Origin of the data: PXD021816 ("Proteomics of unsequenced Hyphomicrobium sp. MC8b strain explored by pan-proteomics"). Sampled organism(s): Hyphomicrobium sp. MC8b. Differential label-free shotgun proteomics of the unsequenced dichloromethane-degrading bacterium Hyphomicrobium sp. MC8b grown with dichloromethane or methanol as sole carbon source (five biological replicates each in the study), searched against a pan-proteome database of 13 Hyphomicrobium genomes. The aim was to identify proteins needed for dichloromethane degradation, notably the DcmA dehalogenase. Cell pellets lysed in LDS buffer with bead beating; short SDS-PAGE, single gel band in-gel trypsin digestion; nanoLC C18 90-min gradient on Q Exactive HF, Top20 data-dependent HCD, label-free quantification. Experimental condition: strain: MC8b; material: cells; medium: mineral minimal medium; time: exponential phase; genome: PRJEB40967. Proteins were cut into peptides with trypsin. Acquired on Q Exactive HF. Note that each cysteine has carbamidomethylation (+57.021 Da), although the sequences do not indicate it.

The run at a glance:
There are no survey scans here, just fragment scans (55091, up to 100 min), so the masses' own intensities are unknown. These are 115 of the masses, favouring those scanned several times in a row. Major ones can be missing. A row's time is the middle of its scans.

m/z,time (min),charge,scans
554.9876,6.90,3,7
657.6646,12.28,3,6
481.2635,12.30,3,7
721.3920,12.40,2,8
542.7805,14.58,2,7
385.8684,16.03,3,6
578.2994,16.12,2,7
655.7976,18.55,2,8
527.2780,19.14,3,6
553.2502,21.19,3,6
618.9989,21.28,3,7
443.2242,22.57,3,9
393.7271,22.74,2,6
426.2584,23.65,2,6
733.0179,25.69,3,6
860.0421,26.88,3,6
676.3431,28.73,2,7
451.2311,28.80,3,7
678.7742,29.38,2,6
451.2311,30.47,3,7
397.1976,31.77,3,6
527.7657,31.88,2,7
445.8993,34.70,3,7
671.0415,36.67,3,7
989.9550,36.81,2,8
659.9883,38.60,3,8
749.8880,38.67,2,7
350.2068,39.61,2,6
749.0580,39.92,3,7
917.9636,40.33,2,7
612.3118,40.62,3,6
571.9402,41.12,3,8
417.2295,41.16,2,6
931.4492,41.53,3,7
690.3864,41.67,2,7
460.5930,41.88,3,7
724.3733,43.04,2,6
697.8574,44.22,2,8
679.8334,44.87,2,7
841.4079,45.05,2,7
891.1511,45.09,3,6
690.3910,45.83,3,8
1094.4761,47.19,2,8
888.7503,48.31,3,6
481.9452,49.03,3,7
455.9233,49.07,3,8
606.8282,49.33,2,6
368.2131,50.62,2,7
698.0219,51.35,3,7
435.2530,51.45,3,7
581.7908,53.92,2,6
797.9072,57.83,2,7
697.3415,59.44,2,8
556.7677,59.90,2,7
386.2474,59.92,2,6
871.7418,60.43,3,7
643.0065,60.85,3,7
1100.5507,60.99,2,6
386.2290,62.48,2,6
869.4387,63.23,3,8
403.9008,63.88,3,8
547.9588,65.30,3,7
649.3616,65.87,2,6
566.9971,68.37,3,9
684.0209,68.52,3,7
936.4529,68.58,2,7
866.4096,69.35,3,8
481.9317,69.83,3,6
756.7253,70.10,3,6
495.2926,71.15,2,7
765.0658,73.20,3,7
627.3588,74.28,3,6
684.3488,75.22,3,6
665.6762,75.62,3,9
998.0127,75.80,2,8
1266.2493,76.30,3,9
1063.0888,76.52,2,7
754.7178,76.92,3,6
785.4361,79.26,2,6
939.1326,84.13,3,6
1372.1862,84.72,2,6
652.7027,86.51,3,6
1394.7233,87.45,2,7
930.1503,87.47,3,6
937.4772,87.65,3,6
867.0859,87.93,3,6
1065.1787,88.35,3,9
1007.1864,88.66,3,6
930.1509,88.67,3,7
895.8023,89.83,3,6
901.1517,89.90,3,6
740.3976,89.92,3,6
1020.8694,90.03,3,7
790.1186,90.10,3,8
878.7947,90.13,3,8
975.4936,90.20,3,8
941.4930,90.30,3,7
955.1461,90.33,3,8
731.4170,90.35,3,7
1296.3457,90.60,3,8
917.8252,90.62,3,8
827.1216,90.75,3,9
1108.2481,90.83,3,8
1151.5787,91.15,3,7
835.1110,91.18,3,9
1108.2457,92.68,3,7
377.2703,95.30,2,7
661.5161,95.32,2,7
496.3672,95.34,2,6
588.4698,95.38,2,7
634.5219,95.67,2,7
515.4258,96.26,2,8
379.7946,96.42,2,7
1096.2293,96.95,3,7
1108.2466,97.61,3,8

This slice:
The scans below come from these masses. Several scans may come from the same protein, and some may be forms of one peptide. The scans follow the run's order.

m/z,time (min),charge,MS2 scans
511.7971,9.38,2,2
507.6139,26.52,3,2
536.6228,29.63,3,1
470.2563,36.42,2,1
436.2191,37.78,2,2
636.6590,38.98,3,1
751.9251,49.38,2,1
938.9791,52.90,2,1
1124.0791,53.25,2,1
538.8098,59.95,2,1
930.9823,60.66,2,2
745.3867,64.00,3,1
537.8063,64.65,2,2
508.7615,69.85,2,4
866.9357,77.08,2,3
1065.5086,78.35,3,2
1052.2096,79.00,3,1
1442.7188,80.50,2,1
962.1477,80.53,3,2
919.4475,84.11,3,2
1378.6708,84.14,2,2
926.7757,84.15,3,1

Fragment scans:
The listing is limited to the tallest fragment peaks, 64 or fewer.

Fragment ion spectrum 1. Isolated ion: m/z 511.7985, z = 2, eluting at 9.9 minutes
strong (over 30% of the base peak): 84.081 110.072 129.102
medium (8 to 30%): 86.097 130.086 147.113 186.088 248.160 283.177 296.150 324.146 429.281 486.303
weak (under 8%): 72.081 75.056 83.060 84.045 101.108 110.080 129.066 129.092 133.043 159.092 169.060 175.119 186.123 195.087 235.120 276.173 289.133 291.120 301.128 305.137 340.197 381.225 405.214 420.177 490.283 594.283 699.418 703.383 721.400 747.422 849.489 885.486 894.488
ID: KFKELETK - probable
Protein: Ribonuclease 3 (rnc, N0BEH9, Hyphomicrobium denitrificans)
Explained peaks: E-H2O immonium 84.045 | K-NH3 immonium 84.081 | L/I immonium 86.097 | a1 101.108 | y1-H2O 129.102 | y1-NH3 130.086 | y1 147.113 | y2 248.160 | b2 276.173 | y4 490.283 | y6 747.422 | y7 894.488

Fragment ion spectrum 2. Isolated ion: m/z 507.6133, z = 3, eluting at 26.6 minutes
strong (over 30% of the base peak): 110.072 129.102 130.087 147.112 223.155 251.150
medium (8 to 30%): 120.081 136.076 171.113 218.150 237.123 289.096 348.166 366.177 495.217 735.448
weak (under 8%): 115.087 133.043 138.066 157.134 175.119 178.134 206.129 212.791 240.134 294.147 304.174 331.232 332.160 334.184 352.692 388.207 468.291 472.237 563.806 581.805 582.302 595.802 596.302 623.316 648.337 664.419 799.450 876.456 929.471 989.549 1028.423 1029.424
ID: HLDEKVAMLHLSK - probable
Protein: a variant or close relative of Adenosylhomocysteinase (ahcY, A0A1I7MV39, Hyphomicrobium facile)
Explained peaks: H immonium 110.072 | y1-H2O 129.102 | y1-NH3 130.087 | y1 147.112 | int(VA) 171.113 | a2 223.155 | b2 251.150 | b3-H2O 348.166 | b6-H2O^2 352.692 | b3 366.177 | b7-H2O^2 388.207 | int(DEKV) 472.237 | b4 495.217 | b5 623.316 | y7 799.450

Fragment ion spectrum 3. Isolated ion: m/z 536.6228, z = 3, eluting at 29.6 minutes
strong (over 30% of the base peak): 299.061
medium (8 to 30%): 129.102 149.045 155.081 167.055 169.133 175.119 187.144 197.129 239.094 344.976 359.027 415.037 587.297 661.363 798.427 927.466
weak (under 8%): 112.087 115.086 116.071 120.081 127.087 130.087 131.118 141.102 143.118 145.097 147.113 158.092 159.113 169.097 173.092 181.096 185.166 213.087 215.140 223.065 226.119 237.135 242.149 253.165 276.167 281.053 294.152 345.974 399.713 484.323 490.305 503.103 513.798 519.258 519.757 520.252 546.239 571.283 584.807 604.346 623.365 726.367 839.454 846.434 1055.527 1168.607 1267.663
ID: ATAPVLQEHGNTLTR - secure
Protein: Flavohemoprotein (hmp, A0A1I7NVP8, Hyphomicrobium facile)
Explained peaks: R-NH3 immonium 112.087 | a2 145.097 | b2-H2O 155.081 | y1-NH3 158.092 | b2 173.092 | y1 175.119 | b3-H2O 226.119 | y2 276.167 | y7^2 399.713 | y9-H2O^2 519.258 | y9-NH3^2 519.757 | y10^2 584.807 | y5 604.346 | y6 661.363 | y7 798.427 | y8 927.466 | y9 1055.527 | y10 1168.607

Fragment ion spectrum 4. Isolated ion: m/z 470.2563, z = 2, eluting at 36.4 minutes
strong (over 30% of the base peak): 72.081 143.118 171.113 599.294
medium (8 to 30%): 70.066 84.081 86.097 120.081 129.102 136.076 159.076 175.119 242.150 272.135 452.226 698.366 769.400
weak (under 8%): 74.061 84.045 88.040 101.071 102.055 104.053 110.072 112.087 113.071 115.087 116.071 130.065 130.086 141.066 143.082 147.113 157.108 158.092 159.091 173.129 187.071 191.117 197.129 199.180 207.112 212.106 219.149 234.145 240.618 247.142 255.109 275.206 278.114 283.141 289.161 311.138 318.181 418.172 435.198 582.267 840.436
ID: VAAVFYNR - secure
Protein: Endolytic murein transglycosylase (mltG, A0A1I7NWE6, Hyphomicrobium facile)
Explained peaks: V immonium 72.081 | R-NH3 immonium 112.087 | int(AA-CO) 115.087 | F immonium 120.081 | Y immonium 136.076 | int(AA) 143.082 | a2 143.118 | y1-H2O 157.108 | y1-NH3 158.092 | b2 171.113 | y1 175.119 | int(VF-CO) 219.149 | b3 242.150 | int(VF) 247.142 | y2-NH3 272.135 | int(YN) 278.114 | y2 289.161 | int(FY) 311.138 | int(AVF) 318.181 | y3-NH3 435.198 | y3 452.226 | y4-NH3 582.267 | y4 599.294 | y5 698.366 | y6 769.400 | y7 840.436

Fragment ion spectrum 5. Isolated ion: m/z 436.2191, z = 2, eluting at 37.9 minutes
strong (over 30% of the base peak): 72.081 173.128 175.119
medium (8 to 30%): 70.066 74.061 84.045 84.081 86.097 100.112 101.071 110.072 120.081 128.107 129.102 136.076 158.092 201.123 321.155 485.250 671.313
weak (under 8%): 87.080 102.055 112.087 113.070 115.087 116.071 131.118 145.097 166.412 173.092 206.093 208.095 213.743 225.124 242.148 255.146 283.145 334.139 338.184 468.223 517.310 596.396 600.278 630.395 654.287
ID: TVADFYR - secure
Protein: DUF2059 domain-containing protein (HYPDE_31068, N0B4F3, Hyphomicrobium denitrificans)
Explained peaks: V immonium 72.081 | a1 74.061 | R-NH3 immonium 112.087 | F immonium 120.081 | Y immonium 136.076 | y1-NH3 158.092 | a2 173.128 | y1 175.119 | b2 201.123 | y2-NH3 321.155 | int(ADF) 334.139 | y2 338.184 | y3-NH3 468.223 | y3 485.250 | y4 600.278 | y5-NH3 654.287 | y5 671.313

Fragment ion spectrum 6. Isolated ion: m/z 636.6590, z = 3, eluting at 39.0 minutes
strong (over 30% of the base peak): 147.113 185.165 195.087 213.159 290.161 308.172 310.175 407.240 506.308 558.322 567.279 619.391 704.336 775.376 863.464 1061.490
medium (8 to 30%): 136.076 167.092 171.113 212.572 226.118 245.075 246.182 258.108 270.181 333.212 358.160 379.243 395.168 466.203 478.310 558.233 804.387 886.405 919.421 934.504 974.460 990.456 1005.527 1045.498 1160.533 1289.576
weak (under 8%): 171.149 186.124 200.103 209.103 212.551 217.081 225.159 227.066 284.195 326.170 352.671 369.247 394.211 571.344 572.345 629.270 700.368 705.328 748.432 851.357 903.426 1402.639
ID: ALPHAEIIAADMDPQSVK with an M+2 precursor - favoured
Protein: Ribosomal protein L11 methyltransferase (prmA, A0A1I7MU45, Hyphomicrobium facile), if the peptide is right
Explained peaks: y1 147.113 | y2 246.182 | y3 333.212 | y5 558.322 | y7 804.387 | y8 919.421 | y9 990.456 | y10 1061.490

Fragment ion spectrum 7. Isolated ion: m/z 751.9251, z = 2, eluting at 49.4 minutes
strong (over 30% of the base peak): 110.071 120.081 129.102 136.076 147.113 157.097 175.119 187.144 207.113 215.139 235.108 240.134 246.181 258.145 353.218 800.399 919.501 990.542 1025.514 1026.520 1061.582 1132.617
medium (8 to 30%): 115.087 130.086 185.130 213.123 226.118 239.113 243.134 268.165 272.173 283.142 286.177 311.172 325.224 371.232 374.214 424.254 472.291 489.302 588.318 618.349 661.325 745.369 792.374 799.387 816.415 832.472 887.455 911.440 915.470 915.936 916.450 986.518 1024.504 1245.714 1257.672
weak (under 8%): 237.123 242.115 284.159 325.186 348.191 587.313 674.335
ID: GVTLAAASTLEKDVK - secure
Explained peaks: a2 129.102 | y1-NH3 130.086 | y1 147.113 | b2 157.097 | int(LA) 185.130 | int(TL-CO) 187.144 | int(TL) 215.139 | b3-H2O 240.134 | int(LE) 243.134 | y2 246.181 | b3 258.145 | int(TLA-H2O) 268.165 | int(TLA) 286.177 | b4-H2O 353.218 | b4 371.232 | b5-H2O 424.254 | y4 489.302 | y5 618.349 | y7 832.472 | y8 919.501 | y9 990.542 | y10 1061.582 | y11 1132.617 | y12 1245.714 | b13 1257.672

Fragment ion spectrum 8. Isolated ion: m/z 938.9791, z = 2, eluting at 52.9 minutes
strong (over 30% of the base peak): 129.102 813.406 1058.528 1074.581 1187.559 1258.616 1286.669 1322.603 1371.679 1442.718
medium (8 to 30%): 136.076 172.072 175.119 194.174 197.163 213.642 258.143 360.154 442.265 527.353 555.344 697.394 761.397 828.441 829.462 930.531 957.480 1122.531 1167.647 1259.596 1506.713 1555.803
ID: KEIAIAETEMPGLM(+15.99)ATR - probable; KEIAIAETEM(+15.99)PGLMATR - outside chance
The fragments leave the site open.
Protein: Adenosylhomocysteinase (ahcY, A0A1I7MV39, Hyphomicrobium facile)
Explained peaks for the leading candidate: y1 175.119 | b2 258.143 | b4 442.265 | a5 527.353 | b5 555.344 | y7-CH4SO 697.394 | y7 761.397 | y8-CH4SO 828.441 | y9-CH4SO 957.480 | y10-CH4SO 1058.528 | y10 1122.531 | y12 1322.603 | y14-CH4SO 1442.718 | y14 1506.713 | y15-CH4SO 1555.803

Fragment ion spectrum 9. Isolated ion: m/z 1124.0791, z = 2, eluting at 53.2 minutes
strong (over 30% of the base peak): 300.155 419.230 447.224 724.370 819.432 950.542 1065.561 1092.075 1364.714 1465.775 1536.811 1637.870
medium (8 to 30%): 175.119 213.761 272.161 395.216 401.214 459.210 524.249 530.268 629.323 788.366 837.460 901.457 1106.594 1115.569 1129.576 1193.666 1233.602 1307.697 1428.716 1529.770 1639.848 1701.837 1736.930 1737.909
ID: unidentified

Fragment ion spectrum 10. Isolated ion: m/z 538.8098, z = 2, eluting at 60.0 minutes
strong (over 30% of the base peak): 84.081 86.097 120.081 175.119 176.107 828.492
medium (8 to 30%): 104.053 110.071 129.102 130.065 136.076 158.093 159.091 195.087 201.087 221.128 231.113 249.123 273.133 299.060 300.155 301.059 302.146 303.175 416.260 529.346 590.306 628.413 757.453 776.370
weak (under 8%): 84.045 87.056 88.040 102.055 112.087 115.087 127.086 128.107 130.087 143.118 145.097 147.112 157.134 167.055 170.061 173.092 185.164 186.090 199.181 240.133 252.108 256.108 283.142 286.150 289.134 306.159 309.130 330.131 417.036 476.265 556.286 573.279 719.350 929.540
ID: FTAEVIIAGR - secure
Protein: Ribonuclease 3 (rnc, N0BEH9, Hyphomicrobium denitrificans)
Explained peaks: E-H2O immonium 84.045 | L/I immonium 86.097 | E immonium 102.055 | R-NH3 immonium 112.087 | F immonium 120.081 | int(TA-CO) 145.097 | y1-NH3 158.093 | int(TA) 173.092 | y1 175.119 | int(AE) 201.087 | a2 221.128 | b2-H2O 231.113 | b2 249.123 | y3-NH3 286.150 | int(AEV) 300.155 | b3-H2O 302.146 | y3 303.175 | y4 416.260 | y5 529.346 | y6 628.413 | y7 757.453 | y8 828.492 | y9 929.540

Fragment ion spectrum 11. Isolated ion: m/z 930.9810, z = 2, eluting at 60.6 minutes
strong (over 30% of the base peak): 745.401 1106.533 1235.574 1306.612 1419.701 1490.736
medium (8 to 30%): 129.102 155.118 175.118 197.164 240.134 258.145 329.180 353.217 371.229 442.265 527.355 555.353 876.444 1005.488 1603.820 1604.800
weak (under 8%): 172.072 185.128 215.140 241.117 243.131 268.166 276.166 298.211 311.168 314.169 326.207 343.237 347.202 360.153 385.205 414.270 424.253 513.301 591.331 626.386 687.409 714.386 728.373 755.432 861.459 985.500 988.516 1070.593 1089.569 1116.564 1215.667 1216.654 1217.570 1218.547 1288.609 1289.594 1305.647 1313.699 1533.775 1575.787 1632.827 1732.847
Compared with scan 8, the neutral mass is about 16.00 Da lighter. The peaks in common include scan 8's b2, b4, b5 and y1. Shifted by that mass: scan 8's y7 to 745.401, y10 to 1106.533, y12 to 1306.612, y14 to 1490.736.
ID: KEIAIAETEMPGLMATR - secure
Protein: Adenosylhomocysteinase (ahcY, A0A1I7MV39, Hyphomicrobium facile)
Explained peaks: y1 175.118 | int(IA) 185.128 | int(EI-CO) 215.140 | b2-H2O 240.134 | b2-NH3 241.117 | int(EI) 243.131 | b2 258.145 | int(PGL) 268.166 | y2 276.166 | int(IAI) 298.211 | int(EIA) 314.169 | a3 343.237 | y3 347.202 | b3-H2O 353.217 | b3 371.229 | int(AIAE) 385.205 | a4 414.270 | b4-H2O 424.253 | b4 442.265 | a5 527.355 | b5 555.353 | y5 591.331 | b6 626.386 | y7-NH3 728.373 | y7 745.401 | b7 755.432 | y8 876.444 | y9 1005.488 | y10 1106.533 | b10 1116.564 | y11-H2O 1217.570 | y11-NH3 1218.547 | y11 1235.574 | y12-H2O 1288.609 | y12-NH3 1289.594 | y12 1306.612 | y13 1419.701 | y14 1490.736 | y15 1603.820 | y16 1732.847

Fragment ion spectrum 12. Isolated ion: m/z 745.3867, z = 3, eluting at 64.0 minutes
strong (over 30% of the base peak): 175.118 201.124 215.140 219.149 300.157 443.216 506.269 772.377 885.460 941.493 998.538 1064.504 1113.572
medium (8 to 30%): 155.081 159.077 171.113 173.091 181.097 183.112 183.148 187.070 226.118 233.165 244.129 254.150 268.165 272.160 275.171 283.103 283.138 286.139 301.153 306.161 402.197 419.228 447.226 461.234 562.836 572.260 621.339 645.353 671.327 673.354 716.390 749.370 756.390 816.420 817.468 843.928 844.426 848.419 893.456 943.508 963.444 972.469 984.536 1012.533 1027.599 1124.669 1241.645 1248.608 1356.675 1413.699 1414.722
ID: ADIFVTATGNKDIITVDH(+15.99)MR with an M+1 precursor - outside chance; ADIFVTATGNKDIITVDHM(+15.99)R with an M+1 precursor - outside chance
The fragments leave the site open.
Protein: a variant or close relative of Adenosylhomocysteinase (ahcY, A0A1I7MV39, Hyphomicrobium facile), if the peptide is right
Explained peaks for the leading candidate: a2 159.077 | y1 175.118 | b2 187.070 | a3 272.160 | b3 300.157 | y2 306.161 | a4 419.228 | b4 447.226 | y13-H2O^2 749.370 | y15^2 844.426 | y16-NH3^2 885.460 | b10-H2O 972.469 | y12 1414.722

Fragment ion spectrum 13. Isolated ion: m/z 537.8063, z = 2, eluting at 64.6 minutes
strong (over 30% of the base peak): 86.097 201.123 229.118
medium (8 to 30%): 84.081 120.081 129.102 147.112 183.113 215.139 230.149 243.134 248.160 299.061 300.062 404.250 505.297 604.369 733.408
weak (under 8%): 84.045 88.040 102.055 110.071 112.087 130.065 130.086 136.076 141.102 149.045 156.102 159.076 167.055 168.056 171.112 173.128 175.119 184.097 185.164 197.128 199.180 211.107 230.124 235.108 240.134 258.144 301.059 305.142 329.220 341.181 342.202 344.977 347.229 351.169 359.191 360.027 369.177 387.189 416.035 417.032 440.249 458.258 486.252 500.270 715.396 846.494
ID: DLLEVTGVTK - secure
Protein: DUF2059 domain-containing protein (HYPDE_31068, N0B4F3, Hyphomicrobium denitrificans)
Explained peaks: E-H2O immonium 84.045 | K-NH3 immonium 84.081 | L/I immonium 86.097 | a1 88.040 | E immonium 102.055 | y1-H2O 129.102 | y1-NH3 130.086 | y1 147.112 | int(TG) 159.076 | a2 201.123 | b2-H2O 211.107 | int(LE-CO) 215.139 | b2 229.118 | y2-H2O 230.149 | int(VTG-H2O) 240.134 | int(LE) 243.134 | y2 248.160 | int(VTG) 258.144 | y3-H2O 329.220 | b3 342.202 | y3 347.229 | int(TGVT) 359.191 | int(EVTG) 387.189 | y4 404.250 | y5 505.297 | y6 604.369 | y7-H2O 715.396 | y7 733.408 | y8 846.494

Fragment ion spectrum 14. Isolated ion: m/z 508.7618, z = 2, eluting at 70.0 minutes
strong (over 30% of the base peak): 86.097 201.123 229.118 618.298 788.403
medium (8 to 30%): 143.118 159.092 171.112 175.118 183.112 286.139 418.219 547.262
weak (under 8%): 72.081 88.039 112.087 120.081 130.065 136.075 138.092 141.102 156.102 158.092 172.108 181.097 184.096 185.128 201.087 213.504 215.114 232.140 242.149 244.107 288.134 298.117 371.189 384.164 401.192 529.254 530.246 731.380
ID: no reliable match

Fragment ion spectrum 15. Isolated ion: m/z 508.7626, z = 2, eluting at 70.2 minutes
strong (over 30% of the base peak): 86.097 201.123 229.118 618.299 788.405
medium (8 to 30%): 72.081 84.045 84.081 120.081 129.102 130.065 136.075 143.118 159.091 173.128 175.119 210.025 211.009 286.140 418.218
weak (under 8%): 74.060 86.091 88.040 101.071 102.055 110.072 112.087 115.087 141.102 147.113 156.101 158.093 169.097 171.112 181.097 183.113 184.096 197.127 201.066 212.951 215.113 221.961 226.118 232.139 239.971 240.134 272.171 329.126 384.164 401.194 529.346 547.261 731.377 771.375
ID: not identified

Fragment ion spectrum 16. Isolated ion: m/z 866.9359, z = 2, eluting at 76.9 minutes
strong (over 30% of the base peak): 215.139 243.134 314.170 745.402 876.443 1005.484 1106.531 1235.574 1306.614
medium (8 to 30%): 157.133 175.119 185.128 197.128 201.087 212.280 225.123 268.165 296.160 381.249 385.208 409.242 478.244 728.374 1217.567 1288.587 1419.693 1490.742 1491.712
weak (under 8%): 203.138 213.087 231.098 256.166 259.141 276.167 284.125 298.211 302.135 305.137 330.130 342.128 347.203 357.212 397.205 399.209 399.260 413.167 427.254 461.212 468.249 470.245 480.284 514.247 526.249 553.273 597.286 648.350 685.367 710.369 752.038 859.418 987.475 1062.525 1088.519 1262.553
Against scan 11, the neutral mass is about 128.09 Da lighter. Shared peaks include scan 11's y7, y8, y9, y10, y11, y12, y13 and y14. Shifted by that mass: scan 11's b3 to 243.134 (b2 here), b4 to 314.170 (b3 here), b5 to 427.254 (b4 here).
ID: EIAIAETEMPGLMATR - secure
Protein: Adenosylhomocysteinase (ahcY, A0A1I7MV39, Hyphomicrobium facile)
Explained peaks: int(IA-CO) 157.133 | y1 175.119 | int(IA) 185.128 | int(AE) 201.087 | int(ET-H2O) 213.087 | a2 215.139 | b2-H2O 225.123 | int(ET) 231.098 | b2 243.134 | int(AIA) 256.166 | y2-NH3 259.141 | int(PGL) 268.165 | y2 276.167 | int(AET-H2O) 284.125 | b3-H2O 296.160 | int(IAI) 298.211 | int(AET) 302.135 | b3 314.170 | y3 347.203 | int(AIAE) 385.208 | int(MPGL) 399.209 | a4 399.260 | b4-H2O 409.242 | b4 427.254 | y4-NH3 461.212 | int(PGLMA) 470.245 | y4 478.244 | b5-H2O 480.284 | y6 648.350 | b7-H2O 710.369 | y7 745.402 | y8-NH3 859.418 | y8 876.443 | y9-H2O 987.475 | y9 1005.484 | y10-H2O 1088.519 | y10 1106.531 | y11-H2O 1217.567 | y11 1235.574 | y12 1306.614 | y13 1419.693 | y14 1490.742

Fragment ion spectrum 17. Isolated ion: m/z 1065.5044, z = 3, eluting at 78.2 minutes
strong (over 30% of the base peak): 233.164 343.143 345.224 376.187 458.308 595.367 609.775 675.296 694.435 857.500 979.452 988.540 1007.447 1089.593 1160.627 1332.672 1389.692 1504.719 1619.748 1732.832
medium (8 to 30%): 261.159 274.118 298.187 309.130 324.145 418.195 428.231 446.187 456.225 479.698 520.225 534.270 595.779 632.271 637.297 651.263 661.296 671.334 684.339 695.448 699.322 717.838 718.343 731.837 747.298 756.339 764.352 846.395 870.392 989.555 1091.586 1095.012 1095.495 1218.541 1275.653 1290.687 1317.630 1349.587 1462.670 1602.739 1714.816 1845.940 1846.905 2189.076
ID: LFEW(+31.99)GDGGMPNLILDDGGDATM(+15.99)FVHLGLR - uncertain; LFEWGDGGM(+31.99)PNLILDDGGDATM(+15.99)FVHLGLR - outside chance
The fragments leave the site open.
Protein: Adenosylhomocysteinase (ahcY, A0A1I7MV39, Hyphomicrobium facile), if the peptide is right
Explained peaks for the leading candidate: a2 233.164 | b2 261.159 | y5^2 298.187 | int(MPN) 343.143 | y3 345.224 | int(MPNL) 456.225 | y4 458.308 | y5 595.367 | y6 694.435 | y8 988.540 | y9 1089.593 | y10 1160.627 | y11 1275.653 | y12 1332.672 | b12 1349.587 | y13 1389.692 | b13 1462.670 | y14 1504.719 | y15 1619.748 | y16-H2O 1714.816 | y16 1732.832

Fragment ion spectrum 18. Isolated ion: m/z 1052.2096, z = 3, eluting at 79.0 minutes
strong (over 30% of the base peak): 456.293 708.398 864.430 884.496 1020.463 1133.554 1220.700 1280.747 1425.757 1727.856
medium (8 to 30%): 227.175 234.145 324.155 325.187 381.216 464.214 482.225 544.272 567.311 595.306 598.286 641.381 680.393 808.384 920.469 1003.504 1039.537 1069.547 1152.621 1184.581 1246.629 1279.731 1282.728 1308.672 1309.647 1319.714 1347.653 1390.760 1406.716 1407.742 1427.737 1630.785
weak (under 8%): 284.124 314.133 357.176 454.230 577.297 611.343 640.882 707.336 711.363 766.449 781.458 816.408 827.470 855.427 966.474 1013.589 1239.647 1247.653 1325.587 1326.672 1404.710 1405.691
ID: LKAEPNLSGEITSIPAEGTLLPDTYYFSK - probable
Protein: Endolytic murein transglycosylase (mltG, A0A1I7NWE6, Hyphomicrobium facile)
Explained peaks: y2 234.145 | int(PDT) 314.133 | int(PNL) 325.187 | y3 381.216 | int(EPNL) 454.230 | y4 544.272 | y5 707.336 | b7 766.449 | y6 808.384 | y8 1020.463 | b10 1039.537 | y9 1133.554 | b11 1152.621 | y10 1246.629 | y24^2 1308.672 | y12 1404.710

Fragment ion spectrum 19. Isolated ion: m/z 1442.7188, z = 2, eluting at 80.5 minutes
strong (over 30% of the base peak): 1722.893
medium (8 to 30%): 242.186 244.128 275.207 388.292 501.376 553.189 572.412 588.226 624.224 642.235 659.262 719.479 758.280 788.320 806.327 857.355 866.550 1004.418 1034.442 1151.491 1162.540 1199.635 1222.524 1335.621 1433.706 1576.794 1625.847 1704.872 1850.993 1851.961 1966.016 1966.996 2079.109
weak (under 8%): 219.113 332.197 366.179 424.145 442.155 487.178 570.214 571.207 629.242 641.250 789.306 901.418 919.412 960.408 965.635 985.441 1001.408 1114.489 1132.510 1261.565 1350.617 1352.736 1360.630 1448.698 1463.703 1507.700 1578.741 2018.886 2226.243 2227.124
ID: AENGDTAFLDKPGSEEEEVFFALLKK - secure
Protein: Adenosylhomocysteinase (ahcY, A0A1I7MV39, Hyphomicrobium facile)
Explained peaks: int(AF) 219.113 | int(LK) 242.186 | int(DK) 244.128 | y2 275.207 | int(AFL) 332.197 | int(FFA) 366.179 | y3 388.292 | b5 487.178 | y4 501.376 | b6-H2O 570.214 | b6-NH3 571.207 | y5 572.412 | b6 588.226 | int(PGSEEE) 629.242 | b7-H2O 641.250 | b7-NH3 642.235 | b7 659.262 | y6 719.479 | b8-H2O 788.320 | b8-NH3 789.306 | b8 806.327 | y7 866.550 | b9 919.412 | b18^2 960.408 | b10 1034.442 | b11 1162.540 | y21^2 1199.635 | y11 1352.736 | precursor-H2O^2 1433.706 | y14 1625.847 | y15-H2O 1704.872 | y15 1722.893 | y16 1850.993 | y17 1966.016 | b19 2018.886 | y18 2079.109

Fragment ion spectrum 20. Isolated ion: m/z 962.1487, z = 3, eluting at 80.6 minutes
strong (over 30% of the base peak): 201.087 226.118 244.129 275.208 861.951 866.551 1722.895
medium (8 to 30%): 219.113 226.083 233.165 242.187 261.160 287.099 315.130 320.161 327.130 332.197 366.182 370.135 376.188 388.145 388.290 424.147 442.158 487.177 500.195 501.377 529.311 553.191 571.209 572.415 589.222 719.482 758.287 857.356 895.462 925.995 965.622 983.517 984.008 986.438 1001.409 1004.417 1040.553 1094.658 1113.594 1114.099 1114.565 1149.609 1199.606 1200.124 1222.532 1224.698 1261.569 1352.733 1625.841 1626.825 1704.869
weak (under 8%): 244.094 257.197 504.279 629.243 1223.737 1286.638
The same neutral mass as scan 19, at another charge and at about the same time. The peaks in common include scan 19's y3, y4, y5, y6, y7, y11, y14 and y15.
ID: AENGDTAFLDKPGSEEEEVFFALLKK - secure
Protein: Adenosylhomocysteinase (ahcY, A0A1I7MV39, Hyphomicrobium facile)
Explained peaks: b2 201.087 | int(AF) 219.113 | int(EN-H2O) 226.083 | int(FL-CO) 233.165 | int(LK) 242.187 | int(EN) 244.094 | int(DK) 244.129 | y2-H2O 257.197 | int(FL) 261.160 | y2 275.208 | int(NGD) 287.099 | b3 315.130 | int(TAF) 320.161 | int(AFL) 332.197 | int(FFA) 366.182 | int(FLD) 376.188 | int(NGDT) 388.145 | y3 388.290 | b5 487.177 | int(PGSEE) 500.195 | y4 501.377 | int(FLDK) 504.279 | y5 572.415 | int(PGSEEE) 629.243 | y6 719.482 | y15^2 861.951 | y7 866.551 | y16^2 925.995 | y8 965.622 | y17^2 983.517 | y9 1094.658 | y19^2 1113.594 | y19^2 M+1 1114.099 | y11 1352.733 | y14 1625.841 | y15-H2O 1704.869 | y15 1722.895

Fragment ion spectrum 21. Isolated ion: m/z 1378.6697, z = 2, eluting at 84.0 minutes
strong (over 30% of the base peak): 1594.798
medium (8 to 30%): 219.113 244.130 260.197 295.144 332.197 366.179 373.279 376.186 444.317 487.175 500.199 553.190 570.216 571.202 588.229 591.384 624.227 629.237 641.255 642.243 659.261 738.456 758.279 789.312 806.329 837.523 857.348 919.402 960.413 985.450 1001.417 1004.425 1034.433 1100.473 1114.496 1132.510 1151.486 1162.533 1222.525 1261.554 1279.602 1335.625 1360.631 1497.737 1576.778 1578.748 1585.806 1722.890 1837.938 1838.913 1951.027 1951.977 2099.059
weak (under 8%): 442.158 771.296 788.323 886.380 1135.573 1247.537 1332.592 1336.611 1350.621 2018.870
Compared with scan 19, the neutral mass is about 128.10 Da lighter. Shared peaks include scan 19's b6, b7, b8, b9, b10, b11, b18^2 and b19. Moved by the same mass: that scan's y3 to 260.197 (y2 here), y4 to 373.279 (y3 here), y5 to 444.317 (y4 here), y6 to 591.384 (y5 here), y7 to 738.456 (y6 here).
ID: AENGDTAFLDKPGSEEEEVFFALLK - secure
Protein: Adenosylhomocysteinase (ahcY, A0A1I7MV39, Hyphomicrobium facile)
Explained peaks: int(AF) 219.113 | int(DK) 244.130 | y2 260.197 | int(FF) 295.144 | int(AFL) 332.197 | int(FFA) 366.179 | y3 373.279 | int(FLD) 376.186 | y4 444.317 | b5 487.175 | int(PGSEE) 500.199 | b6-H2O 570.216 | b6-NH3 571.202 | b6 588.229 | y5 591.384 | int(PGSEEE) 629.237 | b7-H2O 641.255 | b7-NH3 642.243 | b7 659.261 | y6 738.456 | b8-H2O 788.323 | b8-NH3 789.312 | b8 806.329 | y7 837.523 | b9 919.402 | b18^2 960.413 | b19-NH3^2 1001.417 | b10 1034.433 | y20^2 1135.573 | b11 1162.533 | y13 1497.737 | y14-H2O 1576.778 | y14 1594.798 | y15 1722.890 | y16 1837.938 | y17 1951.027 | b19 2018.870

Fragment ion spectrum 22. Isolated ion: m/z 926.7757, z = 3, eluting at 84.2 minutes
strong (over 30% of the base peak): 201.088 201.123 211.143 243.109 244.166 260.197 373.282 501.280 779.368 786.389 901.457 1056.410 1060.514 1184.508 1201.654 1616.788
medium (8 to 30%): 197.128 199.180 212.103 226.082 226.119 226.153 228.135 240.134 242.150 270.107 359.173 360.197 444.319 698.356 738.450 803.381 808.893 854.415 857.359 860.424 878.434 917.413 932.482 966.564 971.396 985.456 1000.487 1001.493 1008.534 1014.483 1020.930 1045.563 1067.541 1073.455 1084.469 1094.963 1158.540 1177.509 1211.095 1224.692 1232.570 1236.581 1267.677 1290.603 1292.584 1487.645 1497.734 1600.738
ID: AENGDTAFLDKPGSEEEEVFFALLK and a sodium ion in place of a proton (+21.982 Da), position not fixed by the fragments - uncertain
Protein: Adenosylhomocysteinase (ahcY, A0A1I7MV39, Hyphomicrobium facile), if the peptide is right
Explained peaks: b2 201.088 | y2 260.197 | y3 373.282 | y4 444.319 | y6 738.450 | y8 966.564 | b18^2 971.396 | b19^2 1020.930 | b10 1056.410 | y18^2 1060.514 | b11 1184.508 | y22^2 1232.570 | y13 1497.734

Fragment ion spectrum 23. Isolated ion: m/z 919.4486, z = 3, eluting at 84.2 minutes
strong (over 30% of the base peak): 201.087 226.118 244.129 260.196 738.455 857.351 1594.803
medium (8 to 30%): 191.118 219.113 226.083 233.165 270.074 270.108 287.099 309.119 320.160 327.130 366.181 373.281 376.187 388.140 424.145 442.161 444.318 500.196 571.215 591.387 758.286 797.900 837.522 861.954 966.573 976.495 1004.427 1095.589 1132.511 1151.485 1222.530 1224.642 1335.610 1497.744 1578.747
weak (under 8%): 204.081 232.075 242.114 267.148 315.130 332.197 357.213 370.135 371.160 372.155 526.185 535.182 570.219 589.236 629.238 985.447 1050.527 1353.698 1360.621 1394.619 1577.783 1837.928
Same neutral mass as scan 21, in a different charge state and at about the same time. Recurring here: scan 21's y3, y4, y5, y6, y7, y13, y14 and y16.
ID: AENGDTAFLDKPGSEEEEVFFALLK - secure
Protein: Adenosylhomocysteinase (ahcY, A0A1I7MV39, Hyphomicrobium facile)
Explained peaks: int(AF-CO) 191.118 | b2 201.087 | int(AF) 219.113 | int(PGS) 242.114 | int(DK) 244.129 | y2 260.196 | int(NGD) 287.099 | b3 315.130 | int(TAF) 320.160 | int(AFL) 332.197 | int(LDK) 357.213 | int(FFA) 366.181 | b4 372.155 | y3 373.281 | int(FLD) 376.187 | y4 444.318 | int(PGSEE) 500.196 | b6-H2O 570.219 | y5 591.387 | int(PGSEEE) 629.238 | y6 738.455 | y14^2 797.900 | y7 837.522 | y15^2 861.954 | y8 966.573 | y10 1224.642 | y11 1353.698 | y13 1497.744 | y14-NH3 1577.783 | y14 1594.803 | y16 1837.928

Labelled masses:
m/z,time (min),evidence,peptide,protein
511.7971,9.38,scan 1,KFKELETK,rnc
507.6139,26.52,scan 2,HLDEKVAMLHLSK,a variant or close relative of ahcY
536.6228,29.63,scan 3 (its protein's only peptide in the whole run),ATAPVLQEHGNTLTR,hmp (rests on one peptide)
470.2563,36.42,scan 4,VAAVFYNR,mltG
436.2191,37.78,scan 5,TVADFYR,DUF2059 domain-containing protein (N0B4F3)
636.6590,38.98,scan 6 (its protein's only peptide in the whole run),ALPHAEIIAADMDPQSVK with an M+2 precursor (uncertain),"prmA, if the peptide is right (rests on one peptide)"
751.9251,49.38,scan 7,GVTLAAASTLEKDVK,-
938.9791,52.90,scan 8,KEIAIAETEMPGLM(+15.99)ATR (site uncertain),ahcY
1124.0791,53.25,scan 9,no label,-
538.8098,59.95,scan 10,FTAEVIIAGR,rnc
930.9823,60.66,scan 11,KEIAIAETEMPGLMATR,ahcY
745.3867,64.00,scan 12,ADIFVTATGNKDIITVDH(+15.99)MR with an M+1 precursor (only a guess),"a variant or close relative of ahcY, if the peptide is right"
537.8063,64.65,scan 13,DLLEVTGVTK,DUF2059 domain-containing protein (N0B4F3)
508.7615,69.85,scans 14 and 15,no label,-
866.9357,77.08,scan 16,EIAIAETEMPGLMATR,ahcY
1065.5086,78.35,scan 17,LFEW(+31.99)GDGGMPNLILDDGGDATM(+15.99)FVHLGLR (only a guess),"ahcY, if the peptide is right"
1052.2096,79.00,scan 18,LKAEPNLSGEITSIPAEGTLLPDTYYFSK,mltG
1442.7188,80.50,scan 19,AENGDTAFLDKPGSEEEEVFFALLKK,ahcY
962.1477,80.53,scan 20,AENGDTAFLDKPGSEEEEVFFALLKK,ahcY
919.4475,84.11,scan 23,AENGDTAFLDKPGSEEEEVFFALLK,ahcY
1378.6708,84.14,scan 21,AENGDTAFLDKPGSEEEEVFFALLK,ahcY
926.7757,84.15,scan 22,AENGDTAFLDKPGSEEEEVFFALLK with a sodium ion in place of a proton (+21.982 Da) (unlocalised) (only a guess),"ahcY, if the peptide is right"

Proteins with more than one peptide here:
- Scans 1 and 10: 2 peptides of Ribonuclease 3 (rnc, N0BEH9, Hyphomicrobium denitrificans). These scans cover residues 6-13 and 192-201 of its 235 residues.
- Scans 2, 8, 11, 16, 19, 20, 21 and 23: 5 peptides of Adenosylhomocysteinase (ahcY, A0A1I7MV39, Hyphomicrobium facile) or of its close relatives. Scans 12, 17 and 22 may belong here too.
- Scans 4 and 18: 2 peptides of Endolytic murein transglycosylase (mltG, A0A1I7NWE6, Hyphomicrobium facile). These scans cover residues 131-159 and 217-224 of its 406 residues.
- Scans 5 and 13: 2 peptides of DUF2059 domain-containing protein (HYPDE_31068, N0B4F3, Hyphomicrobium denitrificans). These scans cover residues 38-47 and 112-118 of its 173 residues.